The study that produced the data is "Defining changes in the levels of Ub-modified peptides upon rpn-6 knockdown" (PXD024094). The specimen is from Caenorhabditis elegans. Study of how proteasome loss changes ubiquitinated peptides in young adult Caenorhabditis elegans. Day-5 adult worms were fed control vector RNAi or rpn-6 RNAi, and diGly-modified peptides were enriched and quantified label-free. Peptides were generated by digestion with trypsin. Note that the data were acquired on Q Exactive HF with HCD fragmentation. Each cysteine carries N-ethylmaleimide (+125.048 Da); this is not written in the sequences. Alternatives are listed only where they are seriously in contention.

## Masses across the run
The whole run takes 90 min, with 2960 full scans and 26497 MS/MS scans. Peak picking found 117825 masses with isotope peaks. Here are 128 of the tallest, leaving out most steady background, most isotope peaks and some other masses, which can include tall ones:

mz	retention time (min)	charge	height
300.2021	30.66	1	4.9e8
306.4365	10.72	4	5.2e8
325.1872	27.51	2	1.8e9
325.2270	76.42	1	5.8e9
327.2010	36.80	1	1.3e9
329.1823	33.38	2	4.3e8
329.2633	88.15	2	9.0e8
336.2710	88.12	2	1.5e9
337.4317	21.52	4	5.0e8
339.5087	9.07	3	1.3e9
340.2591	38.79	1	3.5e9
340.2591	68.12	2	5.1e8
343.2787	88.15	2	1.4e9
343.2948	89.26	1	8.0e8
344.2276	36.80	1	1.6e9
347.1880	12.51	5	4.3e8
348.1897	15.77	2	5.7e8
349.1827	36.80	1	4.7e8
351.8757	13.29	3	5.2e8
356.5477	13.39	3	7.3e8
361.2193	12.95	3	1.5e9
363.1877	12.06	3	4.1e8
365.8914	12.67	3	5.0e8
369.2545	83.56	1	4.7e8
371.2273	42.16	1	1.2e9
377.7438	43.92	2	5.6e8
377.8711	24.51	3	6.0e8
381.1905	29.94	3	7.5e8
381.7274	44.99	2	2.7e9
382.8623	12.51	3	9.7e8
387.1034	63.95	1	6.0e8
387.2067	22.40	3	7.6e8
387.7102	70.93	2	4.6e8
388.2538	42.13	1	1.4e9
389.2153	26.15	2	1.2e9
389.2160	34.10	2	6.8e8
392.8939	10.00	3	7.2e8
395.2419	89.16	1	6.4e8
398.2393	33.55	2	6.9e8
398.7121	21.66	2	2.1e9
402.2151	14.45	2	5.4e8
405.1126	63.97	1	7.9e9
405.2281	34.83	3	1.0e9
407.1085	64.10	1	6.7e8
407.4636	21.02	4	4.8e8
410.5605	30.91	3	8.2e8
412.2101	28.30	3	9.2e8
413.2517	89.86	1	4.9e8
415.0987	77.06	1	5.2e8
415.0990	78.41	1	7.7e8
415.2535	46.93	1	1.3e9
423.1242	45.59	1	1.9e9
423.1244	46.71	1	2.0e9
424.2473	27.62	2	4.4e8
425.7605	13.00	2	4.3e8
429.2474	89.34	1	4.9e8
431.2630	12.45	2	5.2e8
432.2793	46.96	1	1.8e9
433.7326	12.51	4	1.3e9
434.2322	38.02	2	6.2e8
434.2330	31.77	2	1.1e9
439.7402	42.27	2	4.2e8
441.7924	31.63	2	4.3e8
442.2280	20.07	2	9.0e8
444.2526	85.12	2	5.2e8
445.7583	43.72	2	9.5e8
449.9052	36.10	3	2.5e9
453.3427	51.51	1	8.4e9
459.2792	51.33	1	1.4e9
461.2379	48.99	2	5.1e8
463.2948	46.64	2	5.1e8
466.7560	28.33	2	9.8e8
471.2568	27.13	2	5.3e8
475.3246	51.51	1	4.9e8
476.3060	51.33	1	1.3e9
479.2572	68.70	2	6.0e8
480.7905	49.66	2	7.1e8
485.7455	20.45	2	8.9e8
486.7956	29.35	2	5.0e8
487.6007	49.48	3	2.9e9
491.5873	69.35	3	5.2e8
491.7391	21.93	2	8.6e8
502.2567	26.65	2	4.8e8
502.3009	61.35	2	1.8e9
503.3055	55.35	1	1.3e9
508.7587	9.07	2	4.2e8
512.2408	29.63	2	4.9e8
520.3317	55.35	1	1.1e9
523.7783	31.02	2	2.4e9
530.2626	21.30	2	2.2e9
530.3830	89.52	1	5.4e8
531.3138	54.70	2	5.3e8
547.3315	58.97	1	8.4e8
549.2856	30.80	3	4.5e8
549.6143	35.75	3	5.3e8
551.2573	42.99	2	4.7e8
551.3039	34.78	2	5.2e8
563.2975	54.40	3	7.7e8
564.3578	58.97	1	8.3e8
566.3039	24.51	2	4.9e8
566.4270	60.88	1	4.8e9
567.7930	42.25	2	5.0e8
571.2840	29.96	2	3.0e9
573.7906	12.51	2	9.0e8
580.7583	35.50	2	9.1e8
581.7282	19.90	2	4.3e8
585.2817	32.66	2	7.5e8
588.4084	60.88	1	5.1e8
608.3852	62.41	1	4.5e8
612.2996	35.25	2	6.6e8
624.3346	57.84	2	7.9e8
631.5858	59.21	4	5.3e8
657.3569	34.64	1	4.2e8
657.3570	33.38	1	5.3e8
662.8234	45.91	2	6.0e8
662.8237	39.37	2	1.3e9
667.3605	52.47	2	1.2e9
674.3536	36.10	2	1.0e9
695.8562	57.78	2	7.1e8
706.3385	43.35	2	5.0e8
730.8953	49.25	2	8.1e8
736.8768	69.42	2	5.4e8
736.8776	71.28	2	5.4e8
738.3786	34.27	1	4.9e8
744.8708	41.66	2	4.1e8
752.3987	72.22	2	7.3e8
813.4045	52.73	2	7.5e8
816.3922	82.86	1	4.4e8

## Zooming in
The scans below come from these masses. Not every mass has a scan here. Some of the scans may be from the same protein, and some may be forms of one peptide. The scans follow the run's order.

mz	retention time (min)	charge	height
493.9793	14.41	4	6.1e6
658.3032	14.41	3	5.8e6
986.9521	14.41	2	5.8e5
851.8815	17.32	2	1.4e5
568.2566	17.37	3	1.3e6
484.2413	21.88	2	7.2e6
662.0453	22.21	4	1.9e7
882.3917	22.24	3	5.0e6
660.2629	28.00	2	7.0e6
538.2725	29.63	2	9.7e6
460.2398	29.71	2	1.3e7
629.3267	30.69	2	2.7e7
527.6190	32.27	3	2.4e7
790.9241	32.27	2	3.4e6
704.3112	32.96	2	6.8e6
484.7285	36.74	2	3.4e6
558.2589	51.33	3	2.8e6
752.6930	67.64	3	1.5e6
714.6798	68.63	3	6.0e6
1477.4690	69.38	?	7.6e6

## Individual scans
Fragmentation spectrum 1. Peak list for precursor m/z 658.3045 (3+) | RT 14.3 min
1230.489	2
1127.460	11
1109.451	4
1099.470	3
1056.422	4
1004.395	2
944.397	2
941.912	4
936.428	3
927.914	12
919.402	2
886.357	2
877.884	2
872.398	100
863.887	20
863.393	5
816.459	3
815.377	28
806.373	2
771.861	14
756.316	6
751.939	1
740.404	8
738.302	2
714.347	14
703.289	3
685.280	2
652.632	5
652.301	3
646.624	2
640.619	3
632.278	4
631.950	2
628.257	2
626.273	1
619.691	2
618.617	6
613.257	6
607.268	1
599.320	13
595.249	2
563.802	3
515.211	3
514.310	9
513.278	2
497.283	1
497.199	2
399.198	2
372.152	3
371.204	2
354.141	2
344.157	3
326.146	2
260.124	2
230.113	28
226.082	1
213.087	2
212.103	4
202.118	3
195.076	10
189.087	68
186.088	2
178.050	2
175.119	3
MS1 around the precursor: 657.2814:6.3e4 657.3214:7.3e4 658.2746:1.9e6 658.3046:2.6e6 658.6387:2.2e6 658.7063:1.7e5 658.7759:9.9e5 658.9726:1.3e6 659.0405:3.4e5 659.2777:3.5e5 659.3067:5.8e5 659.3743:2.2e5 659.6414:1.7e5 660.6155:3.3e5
ID: TQNSDDDATREPEPK[GG]R (99%)
Source protein: Proteasomal ubiquitin receptor ADRM1 homolog (rpn-13, Q09289)
Peak identities:
175.119  y(1)+
202.118  a(2)+
212.103  b(2)-H2O+
213.087  b(2)-NH3+
230.113  b(2)+
326.146  b(3)-H2O+
344.157  b(3)+
497.283  y(3)-NH3+
513.278  y(7)++
514.310  y(3)+
563.802  y(8)++
599.320  y(9)++
652.301  parent-H2O+++
652.632  parent-NH3+++
714.347  y(11)++
740.404  y(5)+
771.861  y(12)++
806.373  y(13)-H2O++
815.377  y(13)++
863.393  y(14)-H2O++
863.887  y(14)-NH3++
872.398  y(14)++
927.914  y(15)-NH3++
936.428  y(15)++

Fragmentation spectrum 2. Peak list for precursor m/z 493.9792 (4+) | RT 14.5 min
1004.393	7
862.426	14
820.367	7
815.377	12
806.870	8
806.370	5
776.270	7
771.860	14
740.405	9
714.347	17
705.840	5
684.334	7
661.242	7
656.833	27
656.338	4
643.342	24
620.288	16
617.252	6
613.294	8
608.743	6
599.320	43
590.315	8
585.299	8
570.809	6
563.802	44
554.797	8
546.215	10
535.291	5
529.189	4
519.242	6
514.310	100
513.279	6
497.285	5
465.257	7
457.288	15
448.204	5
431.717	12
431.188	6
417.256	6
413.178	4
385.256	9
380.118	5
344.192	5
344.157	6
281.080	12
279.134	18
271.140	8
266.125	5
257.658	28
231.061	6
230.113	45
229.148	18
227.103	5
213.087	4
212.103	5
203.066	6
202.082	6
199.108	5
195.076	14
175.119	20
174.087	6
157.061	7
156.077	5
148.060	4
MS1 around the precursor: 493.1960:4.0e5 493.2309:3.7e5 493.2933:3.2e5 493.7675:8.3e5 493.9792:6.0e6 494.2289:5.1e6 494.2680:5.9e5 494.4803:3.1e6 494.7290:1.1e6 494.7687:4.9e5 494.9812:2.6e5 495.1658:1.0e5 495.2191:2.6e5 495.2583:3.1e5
The same neutral mass as scan 1, in a different charge state and at about the same time. Recurring here: that scan's y(3)+, y(5)+, y(7)++, y(8)++, y(9)++, y(11)++, y(12)++ and y(13)++.
ID: TQNSDDDATREPEPK[GG]R (99%)
Source protein: Proteasomal ubiquitin receptor ADRM1 homolog (rpn-13, Q09289)
Peak identities:
174.087  internal NS-CO
175.119  y(1)+
199.108  internal EP-CO
202.082  internal NS
203.066  internal SD
212.103  b(2)-H2O+
213.087  b(2)-NH3+
227.103  internal EP
230.113  b(2)+
231.061  internal DD
257.658  y(3)++
344.157  b(3)+
413.178  b(4)-H2O+
417.256  y(2)+
431.188  b(4)+
497.285  y(3)-NH3+
513.279  y(7)++
514.310  y(3)+
529.189  b(5)-NH3+
546.215  b(5)+
554.797  y(8)-H2O++
563.802  y(8)++
590.315  y(9)-H2O++
599.320  y(9)++
608.743  b(11)-NH3++
617.252  b(11)++
656.833  y(10)++
661.242  b(6)+
705.840  y(11)-NH3++
714.347  y(11)++
740.405  y(5)+
771.860  y(12)++
776.270  b(7)+
806.370  y(13)-H2O++
806.870  y(13)-NH3++
815.377  y(13)++

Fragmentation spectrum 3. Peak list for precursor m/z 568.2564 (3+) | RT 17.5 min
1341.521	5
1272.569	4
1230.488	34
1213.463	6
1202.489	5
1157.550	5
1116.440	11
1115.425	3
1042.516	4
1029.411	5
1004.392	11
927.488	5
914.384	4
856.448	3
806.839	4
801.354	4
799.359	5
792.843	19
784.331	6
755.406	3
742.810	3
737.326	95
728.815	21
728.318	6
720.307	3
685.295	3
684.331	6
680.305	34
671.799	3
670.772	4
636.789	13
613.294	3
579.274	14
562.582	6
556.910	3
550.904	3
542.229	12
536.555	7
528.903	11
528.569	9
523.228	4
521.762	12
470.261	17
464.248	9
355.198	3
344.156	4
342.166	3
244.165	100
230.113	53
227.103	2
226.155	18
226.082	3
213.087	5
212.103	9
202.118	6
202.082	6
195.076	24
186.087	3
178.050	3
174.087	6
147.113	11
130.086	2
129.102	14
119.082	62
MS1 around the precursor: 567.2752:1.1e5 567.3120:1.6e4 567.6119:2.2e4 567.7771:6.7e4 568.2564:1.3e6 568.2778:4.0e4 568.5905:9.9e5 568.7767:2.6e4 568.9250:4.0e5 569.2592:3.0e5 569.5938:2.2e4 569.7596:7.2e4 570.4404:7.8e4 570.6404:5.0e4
Against scan 2, the neutral mass is about 270.14 Da lighter. The peaks in common include scan 2's b(2)+ and b(3)+. Moved by the same mass, divided by the ion's charge: that scan's y(2)+ to 147.113 (y(1)+ here), y(3)+ to 244.165 (y(2)+ here), y(5)+ to 470.261 (y(4)+ here), y(9)++ to 464.248 (y(8)++ here), y(10)++ to 521.762 (y(9)++ here).
ID: TQNSDDDATREPEPK (99%)
Source protein: Proteasomal ubiquitin receptor ADRM1 homolog (rpn-13, Q09289)
Peak identities:
129.102  y(1)-H2O+
130.086  y(1)-NH3+
147.113  y(1)+
174.087  internal NS-CO
202.082  internal NS
202.118  a(2)+
212.103  b(2)-H2O+
213.087  b(2)-NH3+
226.155  y(2)-H2O+
227.103  internal EP
230.113  b(2)+
244.165  y(2)+
344.156  b(3)+
355.198  y(3)-H2O+
464.248  y(8)++
470.261  y(4)+
521.762  y(9)++
562.582  parent-NH3+++
579.274  y(10)++
636.789  y(11)++
680.305  y(12)++
728.318  y(13)-H2O++
728.815  y(13)-NH3++
737.326  y(13)++
755.406  y(6)+
792.843  y(14)-NH3++
801.354  y(14)++
856.448  y(7)+
927.488  y(8)+
1042.516  y(9)+
1157.550  y(10)+
1272.569  y(11)+

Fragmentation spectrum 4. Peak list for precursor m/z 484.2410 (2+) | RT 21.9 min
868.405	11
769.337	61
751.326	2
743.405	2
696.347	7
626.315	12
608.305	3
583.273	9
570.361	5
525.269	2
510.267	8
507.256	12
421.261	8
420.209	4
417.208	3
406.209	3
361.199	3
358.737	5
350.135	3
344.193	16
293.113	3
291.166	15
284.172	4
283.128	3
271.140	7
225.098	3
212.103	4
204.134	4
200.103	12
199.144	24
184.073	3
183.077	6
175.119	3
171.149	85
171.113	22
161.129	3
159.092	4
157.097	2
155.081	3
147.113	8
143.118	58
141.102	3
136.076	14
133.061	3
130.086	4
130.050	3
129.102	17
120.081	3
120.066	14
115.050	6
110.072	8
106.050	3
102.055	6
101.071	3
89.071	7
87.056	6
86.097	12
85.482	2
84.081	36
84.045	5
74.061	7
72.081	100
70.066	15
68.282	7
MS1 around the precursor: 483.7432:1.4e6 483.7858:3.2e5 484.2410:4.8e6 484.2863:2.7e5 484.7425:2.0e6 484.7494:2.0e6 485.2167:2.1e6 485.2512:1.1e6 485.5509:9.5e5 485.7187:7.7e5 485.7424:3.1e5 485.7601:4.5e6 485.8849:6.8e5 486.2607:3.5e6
ID: VVGEYESGK (99%)
Source protein: HTH cro/C1-type domain-containing protein (mbf-1, Q9XTV4)
Peak identities:
72.081  Imm-V
84.045  Imm-E-H2O
84.081  Imm-K-NH3
102.055  Imm-E
129.102  y(1)-H2O+
130.086  y(1)-NH3+
136.076  Imm-Y
147.113  y(1)+
157.097  internal VG
171.149  a(2)+
199.144  b(2)+
204.134  y(2)+
291.166  y(3)+
293.113  internal EY
350.135  internal GEY
420.209  y(4)+
583.273  y(5)+
751.326  y(7)-H2O+
769.337  y(7)+
868.405  y(8)+

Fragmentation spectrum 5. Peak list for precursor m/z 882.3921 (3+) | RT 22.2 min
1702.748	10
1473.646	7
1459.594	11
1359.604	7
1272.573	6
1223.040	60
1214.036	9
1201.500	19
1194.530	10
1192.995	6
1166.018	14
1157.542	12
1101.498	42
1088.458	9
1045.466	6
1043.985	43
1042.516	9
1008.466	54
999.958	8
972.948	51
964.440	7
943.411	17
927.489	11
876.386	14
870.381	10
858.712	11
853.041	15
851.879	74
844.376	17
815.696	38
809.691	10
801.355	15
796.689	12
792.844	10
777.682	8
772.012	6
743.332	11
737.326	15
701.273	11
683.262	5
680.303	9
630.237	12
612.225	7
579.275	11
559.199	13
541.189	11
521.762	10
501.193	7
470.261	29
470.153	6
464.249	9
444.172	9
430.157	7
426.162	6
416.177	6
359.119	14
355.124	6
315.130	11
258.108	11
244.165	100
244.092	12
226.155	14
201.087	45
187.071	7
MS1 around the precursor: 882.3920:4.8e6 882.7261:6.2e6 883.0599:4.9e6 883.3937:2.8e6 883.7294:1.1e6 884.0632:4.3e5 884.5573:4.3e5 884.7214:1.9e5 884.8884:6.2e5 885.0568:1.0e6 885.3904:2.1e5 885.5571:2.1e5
Against scan 3, the neutral mass is about 942.41 Da heavier. Shared peaks include that scan's y(9)+, y(9)++, y(10)+, y(10)++, y(11)+, y(12)++, y(13)++ and y(14)++.
ID: AEGGEDAAK[GG]TQNSDDDATREPEPK (99%)
Source protein: Proteasomal ubiquitin receptor ADRM1 homolog (rpn-13, Q09289)
Peak identities:
187.071  internal EG
201.087  b(2)+
226.155  y(2)-H2O+
244.092  internal EGG
244.165  y(2)+
258.108  b(3)+
315.130  b(4)+
359.119  internal GGED
416.177  a(5)+
426.162  b(5)-H2O+
444.172  b(5)+
464.249  y(8)++
470.261  y(4)+
521.762  y(9)++
541.189  b(6)-H2O+
559.199  b(6)+
579.275  y(10)++
612.225  b(7)-H2O+
630.237  b(7)+
680.303  y(12)++
683.262  b(8)-H2O+
701.273  b(8)+
737.326  y(13)++
792.844  y(14)-NH3++
796.689  y(21)+++
801.355  y(14)++
815.696  y(22)+++
851.879  y(15)++
858.712  y(23)+++
876.386  parent-H2O+++
927.489  y(8)+
943.411  b(9)+
964.440  y(16)-NH3++
972.948  y(16)++
999.958  y(17)-NH3++
1008.466  y(17)++
1042.516  y(9)+
1043.985  y(18)++
1088.458  b(20)++
1101.498  y(19)++
1157.542  y(10)+
1166.018  y(20)++
1192.995  b(22)-NH3++
1194.530  y(21)++
1201.500  b(22)++
1214.036  y(22)-H2O++
1223.040  y(22)++
1272.573  y(11)+
1359.604  y(12)+
1473.646  y(13)+
1702.748  y(15)+

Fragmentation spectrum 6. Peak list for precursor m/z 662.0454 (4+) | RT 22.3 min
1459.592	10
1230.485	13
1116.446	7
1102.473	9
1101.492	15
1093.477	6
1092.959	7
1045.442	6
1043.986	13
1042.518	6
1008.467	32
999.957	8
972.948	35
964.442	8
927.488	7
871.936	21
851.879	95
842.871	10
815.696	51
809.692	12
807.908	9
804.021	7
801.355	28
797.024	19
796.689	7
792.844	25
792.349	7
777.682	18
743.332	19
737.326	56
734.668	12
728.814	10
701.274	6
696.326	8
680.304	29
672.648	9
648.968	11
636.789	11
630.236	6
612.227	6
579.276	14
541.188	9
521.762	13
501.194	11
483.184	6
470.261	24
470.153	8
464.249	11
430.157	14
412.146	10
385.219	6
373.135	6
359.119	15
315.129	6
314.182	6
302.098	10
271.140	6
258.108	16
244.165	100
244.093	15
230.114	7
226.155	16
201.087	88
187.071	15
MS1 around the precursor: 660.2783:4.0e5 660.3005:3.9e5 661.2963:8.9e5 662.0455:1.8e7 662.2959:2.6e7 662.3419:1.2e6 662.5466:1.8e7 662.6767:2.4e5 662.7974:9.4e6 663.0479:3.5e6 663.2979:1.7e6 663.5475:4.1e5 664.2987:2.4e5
Same neutral mass as scan 5, in a different charge state and at about the same time. Recurring here: scan 5's y(14)++, y(15)++, y(16)++, y(17)++, y(18)++, y(19)++, y(21)+++ and y(22)+++.
ID: AEGGEDAAK[GG]TQNSDDDATREPEPK (99%)
Source protein: Proteasomal ubiquitin receptor ADRM1 homolog (rpn-13, Q09289)
Peak identities:
187.071  internal EG
201.087  b(2)+
226.155  y(2)-H2O+
230.114  a(3)+
244.093  internal EGG
244.165  y(2)+
258.108  b(3)+
302.098  internal GED
314.182  internal AK[GG]
315.129  b(4)+
359.119  internal GGED
373.135  internal EGGE
385.219  internal AAK[GG]
464.249  y(8)++
470.261  y(4)+
521.762  y(9)++
541.188  b(6)-H2O+
579.276  y(10)++
612.227  b(7)-H2O+
630.236  b(7)+
636.789  y(11)++
648.968  y(16)+++
672.648  y(17)+++
680.304  y(12)++
696.326  y(18)+++
701.274  b(8)+
728.814  y(13)-NH3++
734.668  y(19)+++
737.326  y(13)++
777.682  y(20)+++
792.349  y(14)-H2O++
792.844  y(14)-NH3++
796.689  y(21)+++
801.355  y(14)++
815.696  y(22)+++
842.871  y(15)-H2O++
851.879  y(15)++
927.488  y(8)+
964.442  y(16)-NH3++
972.948  y(16)++
999.957  y(17)-NH3++
1008.467  y(17)++
1042.518  y(9)+
1043.986  y(18)++
1101.492  y(19)++

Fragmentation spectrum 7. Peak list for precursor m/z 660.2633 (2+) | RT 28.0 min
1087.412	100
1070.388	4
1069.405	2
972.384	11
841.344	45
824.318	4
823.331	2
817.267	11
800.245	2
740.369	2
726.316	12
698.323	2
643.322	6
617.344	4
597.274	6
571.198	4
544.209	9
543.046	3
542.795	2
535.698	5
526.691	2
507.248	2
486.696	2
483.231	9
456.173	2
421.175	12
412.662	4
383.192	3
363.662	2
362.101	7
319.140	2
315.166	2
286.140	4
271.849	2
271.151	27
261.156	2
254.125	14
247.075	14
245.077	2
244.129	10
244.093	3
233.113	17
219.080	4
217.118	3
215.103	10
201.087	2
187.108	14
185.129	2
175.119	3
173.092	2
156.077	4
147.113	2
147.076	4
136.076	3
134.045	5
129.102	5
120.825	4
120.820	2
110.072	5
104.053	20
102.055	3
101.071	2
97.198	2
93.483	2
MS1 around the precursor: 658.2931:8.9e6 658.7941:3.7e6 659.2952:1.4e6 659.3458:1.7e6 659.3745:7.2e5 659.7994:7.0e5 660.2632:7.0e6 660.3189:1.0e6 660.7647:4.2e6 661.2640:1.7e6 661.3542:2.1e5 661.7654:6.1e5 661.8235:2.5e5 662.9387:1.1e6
ID: NRPDNEDMDVD (99%)
Source protein: Proteasomal ubiquitin receptor ADRM1 homolog (rpn-13, Q09289)
Peak identities:
102.055  Imm-E
104.053  Imm-M
134.045  y(1)+
215.103  y(2)-H2O+
219.080  internal DM-CO
233.113  y(2)+
244.093  internal NE
245.077  internal ED
247.075  internal DM
254.125  b(2)-NH3+
271.151  b(2)+
362.101  internal DMD
363.662  b(6)++
412.662  b(7)-NH3++
421.175  b(7)++
456.173  internal PDNE
483.231  b(4)+
486.696  b(8)++
535.698  b(9)-NH3++
544.209  b(9)++
571.198  internal PDNED
597.274  b(5)+
698.323  a(6)+
726.316  b(6)+
823.331  b(7)-H2O+
824.318  b(7)-NH3+
841.344  b(7)+
972.384  b(8)+
1069.405  b(9)-H2O+
1070.388  b(9)-NH3+
1087.412  b(9)+

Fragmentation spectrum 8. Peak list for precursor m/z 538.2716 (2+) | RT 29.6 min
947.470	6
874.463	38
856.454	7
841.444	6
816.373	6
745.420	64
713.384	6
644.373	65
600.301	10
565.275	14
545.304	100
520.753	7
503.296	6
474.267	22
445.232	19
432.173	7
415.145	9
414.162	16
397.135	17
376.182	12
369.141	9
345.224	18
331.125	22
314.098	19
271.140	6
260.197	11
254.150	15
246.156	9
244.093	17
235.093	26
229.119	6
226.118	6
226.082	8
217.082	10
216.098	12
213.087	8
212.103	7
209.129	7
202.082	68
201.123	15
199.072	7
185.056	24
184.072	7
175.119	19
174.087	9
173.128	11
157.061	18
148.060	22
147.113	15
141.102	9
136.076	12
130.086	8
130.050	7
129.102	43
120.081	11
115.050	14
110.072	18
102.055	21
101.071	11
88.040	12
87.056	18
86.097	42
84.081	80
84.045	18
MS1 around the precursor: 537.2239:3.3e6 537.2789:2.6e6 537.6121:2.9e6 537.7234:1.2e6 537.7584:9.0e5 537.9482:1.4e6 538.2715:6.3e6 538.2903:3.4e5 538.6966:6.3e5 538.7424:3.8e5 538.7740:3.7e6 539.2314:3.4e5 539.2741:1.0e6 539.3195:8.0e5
ID: SNETVAEVAR (99%)
Source protein: Proteasomal ubiquitin receptor ADRM1 homolog (rpn-13, Q09289)
Peak identities:
84.045  Imm-E-H2O
87.056  Imm-N
102.055  Imm-E
173.128  internal TV-CO
174.087  a(2)+
175.119  y(1)+
184.072  b(2)-H2O+
185.056  b(2)-NH3+
201.123  internal TV
202.082  b(2)+
216.098  internal NE-CO
226.082  internal NE-H2O
229.119  internal EV
244.093  internal NE
246.156  y(2)+
314.098  b(3)-NH3+
331.125  b(3)+
345.224  y(3)+
414.162  b(4)-H2O+
415.145  b(4)-NH3+
432.173  b(4)+
474.267  y(4)+
545.304  y(5)+
644.373  y(6)+
745.420  y(7)+
856.454  y(8)-H2O+
874.463  y(8)+

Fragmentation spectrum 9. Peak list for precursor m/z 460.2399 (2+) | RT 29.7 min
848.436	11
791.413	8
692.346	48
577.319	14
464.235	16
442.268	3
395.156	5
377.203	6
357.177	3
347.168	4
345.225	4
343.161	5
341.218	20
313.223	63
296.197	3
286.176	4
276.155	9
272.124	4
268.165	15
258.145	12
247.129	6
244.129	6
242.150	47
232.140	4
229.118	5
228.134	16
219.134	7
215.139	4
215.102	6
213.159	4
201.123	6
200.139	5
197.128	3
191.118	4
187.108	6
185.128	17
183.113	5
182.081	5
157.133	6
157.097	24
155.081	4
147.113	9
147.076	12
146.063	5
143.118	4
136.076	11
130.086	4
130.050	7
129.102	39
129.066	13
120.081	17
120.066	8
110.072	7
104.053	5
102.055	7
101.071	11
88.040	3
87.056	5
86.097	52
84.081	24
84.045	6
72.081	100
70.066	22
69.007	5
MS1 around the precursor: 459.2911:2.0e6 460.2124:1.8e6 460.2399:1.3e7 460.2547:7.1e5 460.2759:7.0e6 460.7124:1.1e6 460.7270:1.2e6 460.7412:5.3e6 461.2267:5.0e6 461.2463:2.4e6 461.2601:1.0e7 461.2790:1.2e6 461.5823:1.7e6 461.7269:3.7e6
ID: AGVDISTEK (99%)
Source protein: HTH cro/C1-type domain-containing protein (mbf-1, Q9XTV4)
Peak identities:
72.081  Imm-V
84.045  Imm-E-H2O
84.081  Imm-K-NH3
86.097  Imm-L/I
88.040  Imm-D
101.071  a(2)+
102.055  Imm-E
129.066  b(2)+
129.102  y(1)-H2O+
130.086  y(1)-NH3+
147.113  y(1)+
157.097  internal GV
183.113  internal IS-H2O
187.108  internal VD-CO
200.139  a(3)+
201.123  internal IS
215.102  internal VD
228.134  b(3)+
229.118  internal DI
258.145  y(2)-H2O+
272.124  internal GVD
276.155  y(2)+
343.161  b(4)+
377.203  y(3)+
464.235  y(4)+
577.319  y(5)+
692.346  y(6)+
791.413  y(7)+
848.436  y(8)+

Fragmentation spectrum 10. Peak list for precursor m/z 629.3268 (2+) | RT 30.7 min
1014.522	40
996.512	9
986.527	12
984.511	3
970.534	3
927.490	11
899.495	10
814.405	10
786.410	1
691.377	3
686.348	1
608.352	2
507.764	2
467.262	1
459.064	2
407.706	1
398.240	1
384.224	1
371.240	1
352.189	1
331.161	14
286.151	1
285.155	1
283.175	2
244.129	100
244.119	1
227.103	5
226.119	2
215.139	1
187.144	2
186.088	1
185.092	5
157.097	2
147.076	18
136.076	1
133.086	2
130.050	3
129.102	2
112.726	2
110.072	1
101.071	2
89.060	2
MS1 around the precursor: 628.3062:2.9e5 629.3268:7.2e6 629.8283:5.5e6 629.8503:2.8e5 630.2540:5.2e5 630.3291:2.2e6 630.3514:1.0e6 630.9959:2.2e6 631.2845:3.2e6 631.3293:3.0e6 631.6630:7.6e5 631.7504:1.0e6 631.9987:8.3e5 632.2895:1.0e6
ID: TIREEGQISPQ (99%)
Source protein: ATP synthase subunit alpha, mitochondrial (atp-1, Q9XXK1)
Peak identities:
101.071  Imm-Q
130.050  y(1)-NH3+
147.076  y(1)+
157.097  internal SP-CO
185.092  internal SP
186.088  internal GQ
187.144  a(2)+
215.139  b(2)+
226.119  y(2)-H2O+
227.103  y(2)-NH3+
244.129  y(2)+
286.151  internal RE
331.161  y(3)+
371.240  b(3)+
407.706  b(7)++
507.764  b(9)++
686.348  b(6)+
786.410  a(7)+
814.405  b(7)+
899.495  a(8)+
927.490  b(8)+
986.527  a(9)+
996.512  b(9)-H2O+
1014.522  b(9)+

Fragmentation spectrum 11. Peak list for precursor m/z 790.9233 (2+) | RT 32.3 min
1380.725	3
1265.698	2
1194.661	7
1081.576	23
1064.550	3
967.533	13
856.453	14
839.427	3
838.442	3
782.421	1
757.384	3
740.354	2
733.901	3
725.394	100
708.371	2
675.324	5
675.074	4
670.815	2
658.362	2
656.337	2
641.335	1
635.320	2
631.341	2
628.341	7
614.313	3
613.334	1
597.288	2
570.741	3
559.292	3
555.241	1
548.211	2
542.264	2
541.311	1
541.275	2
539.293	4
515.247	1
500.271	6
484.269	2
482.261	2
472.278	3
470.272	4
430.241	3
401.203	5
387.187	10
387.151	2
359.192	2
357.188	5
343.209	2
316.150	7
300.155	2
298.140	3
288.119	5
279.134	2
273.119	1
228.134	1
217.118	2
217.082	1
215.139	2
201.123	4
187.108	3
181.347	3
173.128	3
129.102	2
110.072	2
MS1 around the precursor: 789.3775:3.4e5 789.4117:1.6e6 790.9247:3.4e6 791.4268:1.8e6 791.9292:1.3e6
ID: VTDALNK[GG]PPTSRPA (99%)
Source protein: Proteasomal ubiquitin receptor ADRM1 homolog (rpn-13, Q09289)
Peak identities:
173.128  a(2)+
187.108  y(2)+
201.123  b(2)+
217.082  internal TD
228.134  internal LN
288.119  internal TDA
298.140  b(3)-H2O+
300.155  internal DAL
316.150  b(3)+
343.209  y(3)+
357.188  internal NK[GG]
359.192  a(4)+
387.187  b(4)+
401.203  internal TDAL
430.241  y(4)+
470.272  internal LNK[GG]
472.278  a(5)+
482.261  b(5)-H2O+
484.269  y(8)++
500.271  b(5)+
539.293  internal PPTSR
541.311  internal ALNK[GG]
597.288  b(6)-NH3+
614.313  b(6)+
628.341  y(6)+
708.371  y(7)-NH3+
725.394  y(7)+
838.442  b(7)-H2O+
839.427  b(7)-NH3+
856.453  b(7)+
967.533  y(8)+
1064.550  y(9)-NH3+
1081.576  y(9)+
1194.661  y(10)+
1265.698  y(11)+
1380.725  y(12)+

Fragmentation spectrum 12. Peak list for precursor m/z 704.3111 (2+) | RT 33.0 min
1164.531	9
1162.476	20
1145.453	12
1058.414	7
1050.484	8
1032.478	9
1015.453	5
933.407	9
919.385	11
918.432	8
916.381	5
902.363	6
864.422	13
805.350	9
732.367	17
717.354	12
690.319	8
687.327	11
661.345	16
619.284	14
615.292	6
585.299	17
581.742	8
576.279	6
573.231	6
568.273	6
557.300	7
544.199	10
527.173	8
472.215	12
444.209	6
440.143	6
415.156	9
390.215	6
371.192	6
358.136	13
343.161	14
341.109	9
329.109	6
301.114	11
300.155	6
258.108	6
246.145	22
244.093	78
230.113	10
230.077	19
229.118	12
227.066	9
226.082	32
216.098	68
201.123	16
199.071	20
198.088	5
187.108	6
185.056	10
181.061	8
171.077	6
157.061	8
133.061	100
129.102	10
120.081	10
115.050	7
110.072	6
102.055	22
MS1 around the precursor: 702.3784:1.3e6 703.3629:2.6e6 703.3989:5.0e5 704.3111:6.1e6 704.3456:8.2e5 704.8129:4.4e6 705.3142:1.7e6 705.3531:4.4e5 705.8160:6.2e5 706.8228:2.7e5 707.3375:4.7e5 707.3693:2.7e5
ID: NENGEFK[GG]NDIN (99%)
Source protein: E3 ubiquitin-protein ligase wwp-1 (wwp-1, Q9N2Z7)
Peak identities:
102.055  Imm-E
115.050  y(1)-H2O+
120.081  Imm-F
133.061  y(1)+
216.098  a(2)+
226.082  b(2)-H2O+
227.066  b(2)-NH3+
229.118  y(2)-NH3+
230.077  internal ND
244.093  b(2)+
246.145  y(2)+
301.114  internal ENG
341.109  b(3)-NH3+
343.161  y(3)-H2O+
358.136  b(3)+
390.215  internal FK[GG]
415.156  b(4)+
472.215  internal K[GG]ND
527.173  b(5)-NH3+
544.199  b(5)+
573.231  b(9)-NH3++
576.279  internal GEFK[GG]
581.742  b(9)++
585.299  internal K[GG]NDI
619.284  internal FK[GG]ND
717.354  y(5)+
864.422  y(6)+
916.381  b(7)-NH3+
933.407  b(7)+
1032.478  y(8)-H2O+
1050.484  y(8)+
1145.453  b(9)-NH3+
1162.476  b(9)+
1164.531  y(9)+

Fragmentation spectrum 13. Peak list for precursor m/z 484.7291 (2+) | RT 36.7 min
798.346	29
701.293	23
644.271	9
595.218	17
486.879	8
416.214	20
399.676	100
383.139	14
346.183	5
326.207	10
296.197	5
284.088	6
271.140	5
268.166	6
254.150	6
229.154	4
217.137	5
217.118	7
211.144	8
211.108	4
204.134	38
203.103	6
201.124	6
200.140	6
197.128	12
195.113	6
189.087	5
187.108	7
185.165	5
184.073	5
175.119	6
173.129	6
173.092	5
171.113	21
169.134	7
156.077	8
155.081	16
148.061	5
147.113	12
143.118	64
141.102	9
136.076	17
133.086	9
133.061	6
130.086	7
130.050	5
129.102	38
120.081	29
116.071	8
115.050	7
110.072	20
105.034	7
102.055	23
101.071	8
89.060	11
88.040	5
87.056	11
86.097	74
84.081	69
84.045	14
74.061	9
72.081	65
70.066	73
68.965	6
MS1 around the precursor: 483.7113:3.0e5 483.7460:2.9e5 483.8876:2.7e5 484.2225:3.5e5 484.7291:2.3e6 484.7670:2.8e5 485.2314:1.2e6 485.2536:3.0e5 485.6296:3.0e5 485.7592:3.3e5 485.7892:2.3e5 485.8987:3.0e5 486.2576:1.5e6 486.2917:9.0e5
ID: AVPGCPDGK (99%)
Source protein: Proteasomal ubiquitin receptor ADRM1 homolog (rpn-13, Q09289)
Peak identities:
70.066  Imm-P
72.081  Imm-V
84.081  Imm-K-NH3
88.040  Imm-D
129.102  y(1)-H2O+
130.086  y(1)-NH3+
143.118  a(2)+
147.113  y(1)+
155.081  internal PG
169.134  internal VP-CO
171.113  b(2)+
187.108  y(2)-NH3+
197.128  internal VP
204.134  y(2)+
254.150  internal VPG
268.166  b(3)+
383.139  internal PGC
399.676  y(7)++
416.214  y(4)+
595.218  internal PGCPD
644.271  y(5)+
701.293  y(6)+
798.346  y(7)+

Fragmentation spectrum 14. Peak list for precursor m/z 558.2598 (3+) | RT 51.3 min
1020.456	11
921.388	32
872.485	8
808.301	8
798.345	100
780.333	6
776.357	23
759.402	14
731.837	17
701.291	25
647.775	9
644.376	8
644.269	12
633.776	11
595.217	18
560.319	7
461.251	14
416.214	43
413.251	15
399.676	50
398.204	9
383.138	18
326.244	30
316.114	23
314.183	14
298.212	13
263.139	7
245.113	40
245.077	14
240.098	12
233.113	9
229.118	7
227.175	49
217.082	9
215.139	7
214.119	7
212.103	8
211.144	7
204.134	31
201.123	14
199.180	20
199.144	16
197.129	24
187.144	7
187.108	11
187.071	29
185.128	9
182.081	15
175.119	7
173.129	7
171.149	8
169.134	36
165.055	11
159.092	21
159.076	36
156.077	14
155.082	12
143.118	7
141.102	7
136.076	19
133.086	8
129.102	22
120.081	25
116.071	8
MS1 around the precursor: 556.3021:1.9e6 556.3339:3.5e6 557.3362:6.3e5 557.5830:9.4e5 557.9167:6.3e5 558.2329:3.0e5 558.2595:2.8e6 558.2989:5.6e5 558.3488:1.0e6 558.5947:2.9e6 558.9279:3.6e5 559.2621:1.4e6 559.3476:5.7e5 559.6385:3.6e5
Compared with scan 13, this peptide measures about 704.31 Da heavier. Shared peaks include that scan's y(2)+, y(4)+, y(5)+, y(6)+, y(7)+ and y(7)++.
ID: DAEFK[GG]AVPGCPDGK (99%)
Source protein: Proteasomal ubiquitin receptor ADRM1 homolog (rpn-13, Q09289)
Peak identities:
120.081  Imm-F
129.102  y(1)-H2O+
159.076  a(2)+
187.071  b(2)+
187.108  y(2)-NH3+
204.134  y(2)+
316.114  b(3)+
383.138  internal PGC
398.204  y(4)-H2O+
399.676  y(7)++
413.251  internal K[GG]AV
416.214  y(4)+
461.251  internal FK[GG]A
560.319  internal FK[GG]AV
595.217  internal PGCPD
644.269  y(5)+
701.291  y(6)+
776.357  b(6)+
780.333  y(7)-H2O+
798.345  y(7)+

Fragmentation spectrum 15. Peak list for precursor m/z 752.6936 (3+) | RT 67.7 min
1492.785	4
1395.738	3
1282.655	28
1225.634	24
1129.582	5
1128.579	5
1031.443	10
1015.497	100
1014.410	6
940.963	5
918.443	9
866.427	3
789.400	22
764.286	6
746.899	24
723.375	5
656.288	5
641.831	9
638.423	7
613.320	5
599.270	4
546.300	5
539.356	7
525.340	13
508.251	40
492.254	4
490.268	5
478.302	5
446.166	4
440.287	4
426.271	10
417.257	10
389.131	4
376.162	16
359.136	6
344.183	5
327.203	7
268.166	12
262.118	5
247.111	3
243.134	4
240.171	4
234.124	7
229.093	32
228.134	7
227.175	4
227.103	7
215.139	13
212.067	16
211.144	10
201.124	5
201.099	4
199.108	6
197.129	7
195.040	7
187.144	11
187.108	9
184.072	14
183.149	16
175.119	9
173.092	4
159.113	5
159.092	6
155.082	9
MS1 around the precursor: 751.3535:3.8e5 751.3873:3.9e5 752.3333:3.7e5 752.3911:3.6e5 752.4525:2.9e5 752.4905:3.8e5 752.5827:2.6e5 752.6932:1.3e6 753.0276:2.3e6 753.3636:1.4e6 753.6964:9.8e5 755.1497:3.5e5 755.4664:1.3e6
ID: NNFSADDPLGPLPEGWEK[GG]R (99%)
Source protein: E3 ubiquitin-protein ligase wwp-1 (wwp-1, Q9N2Z7)
Peak identities:
155.082  internal GP
159.092  Imm-W
175.119  y(1)+
183.149  internal PL-CO
199.108  internal PE-CO
201.099  a(2)+
211.144  internal PL
212.067  b(2)-NH3+
227.103  internal PE
229.093  b(2)+
234.124  internal NF-CO
262.118  internal NF
268.166  internal PLG
359.136  b(3)-NH3+
376.162  b(3)+
389.131  internal SADD
417.257  y(2)+
446.166  b(4)-NH3+
478.302  internal PLGPL
508.251  y(7)++
546.300  y(3)+
613.320  y(9)++
641.831  y(10)++
746.899  y(12)++
764.286  b(7)+
789.400  y(5)+
918.443  y(6)+
940.963  y(16)++
1014.410  b(10)-NH3+
1015.497  y(7)+
1031.443  b(10)+
1128.579  y(8)+
1129.582  y(8)+ isotope
1225.634  y(9)+
1282.655  y(10)+
1395.738  y(11)+
1492.785  y(12)+

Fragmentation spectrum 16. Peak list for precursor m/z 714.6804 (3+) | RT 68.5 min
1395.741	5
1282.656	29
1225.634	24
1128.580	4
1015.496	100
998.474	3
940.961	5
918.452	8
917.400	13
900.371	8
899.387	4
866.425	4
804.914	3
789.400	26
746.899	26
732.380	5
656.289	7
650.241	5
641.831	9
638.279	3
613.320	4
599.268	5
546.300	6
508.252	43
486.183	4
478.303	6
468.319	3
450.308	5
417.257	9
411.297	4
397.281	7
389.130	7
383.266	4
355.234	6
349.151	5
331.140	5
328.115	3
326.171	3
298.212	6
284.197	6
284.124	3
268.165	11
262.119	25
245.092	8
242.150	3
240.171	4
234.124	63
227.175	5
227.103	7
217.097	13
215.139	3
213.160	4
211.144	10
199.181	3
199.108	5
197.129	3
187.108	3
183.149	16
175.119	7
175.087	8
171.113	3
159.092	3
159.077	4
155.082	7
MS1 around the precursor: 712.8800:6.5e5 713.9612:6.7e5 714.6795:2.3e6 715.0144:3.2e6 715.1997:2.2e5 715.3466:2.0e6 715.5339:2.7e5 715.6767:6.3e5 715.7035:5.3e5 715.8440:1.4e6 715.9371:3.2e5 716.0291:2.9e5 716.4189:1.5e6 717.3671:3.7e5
Compared with scan 15, the neutral mass is about 114.04 Da lighter. The peaks in common include scan 15's y(8)+, y(9)+, y(9)++, y(10)+, y(10)++, y(11)+, y(12)++ and y(16)++. Moved by the same mass: that scan's b(3)+ to 262.119 (b(2)+ here), b(7)+ to 650.241 (b(6)+ here), b(10)+ to 917.400 (b(9)+ here).
ID: NFSADDPLGPLPEGWEK[GG]R (99%)
Source protein: E3 ubiquitin-protein ligase wwp-1 (wwp-1, Q9N2Z7)
Peak identities:
155.082  internal GP
159.077  internal SA
159.092  Imm-W
171.113  internal LG
175.119  y(1)+
183.149  internal PL-CO
199.108  internal PE-CO
211.144  internal PL
227.103  internal PE
234.124  a(2)+
245.092  b(2)-NH3+
262.119  b(2)+
268.165  internal PLG
284.124  internal PEG
326.171  internal DPL
328.115  internal DDP
331.140  b(3)-H2O+
349.151  b(3)+
389.130  internal SADD
417.257  y(2)+
478.303  internal PLGPL
508.252  y(7)++
546.300  y(3)+
613.320  y(9)++
641.831  y(10)++
650.241  b(6)+
732.380  y(4)+
746.899  y(12)++
789.400  y(5)+
899.387  b(9)-H2O+
900.371  b(9)-NH3+
917.400  b(9)+
940.961  y(16)++
998.474  y(7)-NH3+
1015.496  y(7)+
1128.580  y(8)+
1225.634  y(9)+
1282.656  y(10)+
1395.741  y(11)+

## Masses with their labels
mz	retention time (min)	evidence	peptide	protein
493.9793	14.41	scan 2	TQNSDDDATREPEPK[GG]R	rpn-13
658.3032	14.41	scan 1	TQNSDDDATREPEPK[GG]R	rpn-13
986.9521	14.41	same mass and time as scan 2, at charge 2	TQNSDDDATREPEPK[GG]R	rpn-13
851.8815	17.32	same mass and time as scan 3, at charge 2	TQNSDDDATREPEPK	rpn-13
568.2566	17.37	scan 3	TQNSDDDATREPEPK	rpn-13
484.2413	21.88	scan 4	VVGEYESGK	mbf-1
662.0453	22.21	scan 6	AEGGEDAAK[GG]TQNSDDDATREPEPK	rpn-13
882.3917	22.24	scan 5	AEGGEDAAK[GG]TQNSDDDATREPEPK	rpn-13
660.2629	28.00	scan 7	NRPDNEDMDVD	rpn-13
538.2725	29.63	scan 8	SNETVAEVAR	rpn-13
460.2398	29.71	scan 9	AGVDISTEK	mbf-1
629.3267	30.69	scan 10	TIREEGQISPQ	atp-1
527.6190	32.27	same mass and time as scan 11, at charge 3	VTDALNK[GG]PPTSRPA	rpn-13
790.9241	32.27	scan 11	VTDALNK[GG]PPTSRPA	rpn-13
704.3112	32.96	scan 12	NENGEFK[GG]NDIN	wwp-1
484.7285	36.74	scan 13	AVPGCPDGK	rpn-13
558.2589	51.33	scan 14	DAEFK[GG]AVPGCPDGK	rpn-13
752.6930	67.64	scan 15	NNFSADDPLGPLPEGWEK[GG]R	wwp-1
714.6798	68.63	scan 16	NFSADDPLGPLPEGWEK[GG]R	wwp-1
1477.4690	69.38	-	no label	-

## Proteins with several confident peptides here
- Scans 1, 2, 3, 5, 6, 7, 8, 11, 13 and 14: 8 peptides of Proteasomal ubiquitin receptor ADRM1 homolog (rpn-13, Q09289). These scans cover residues 80-93, 124-137, 253-262 and 339-374 of its 374 residues.
- Scans 4 and 9: 2 peptides of HTH cro/C1-type domain-containing protein (mbf-1, Q9XTV4). These scans cover residues 41-49 and 112-120 of its 156 residues.
- Scans 12, 15 and 16: 3 peptides of E3 ubiquitin-protein ligase wwp-1 (wwp-1, Q9N2Z7). These scans cover residues 117-127 and 315-333 of its 794 residues.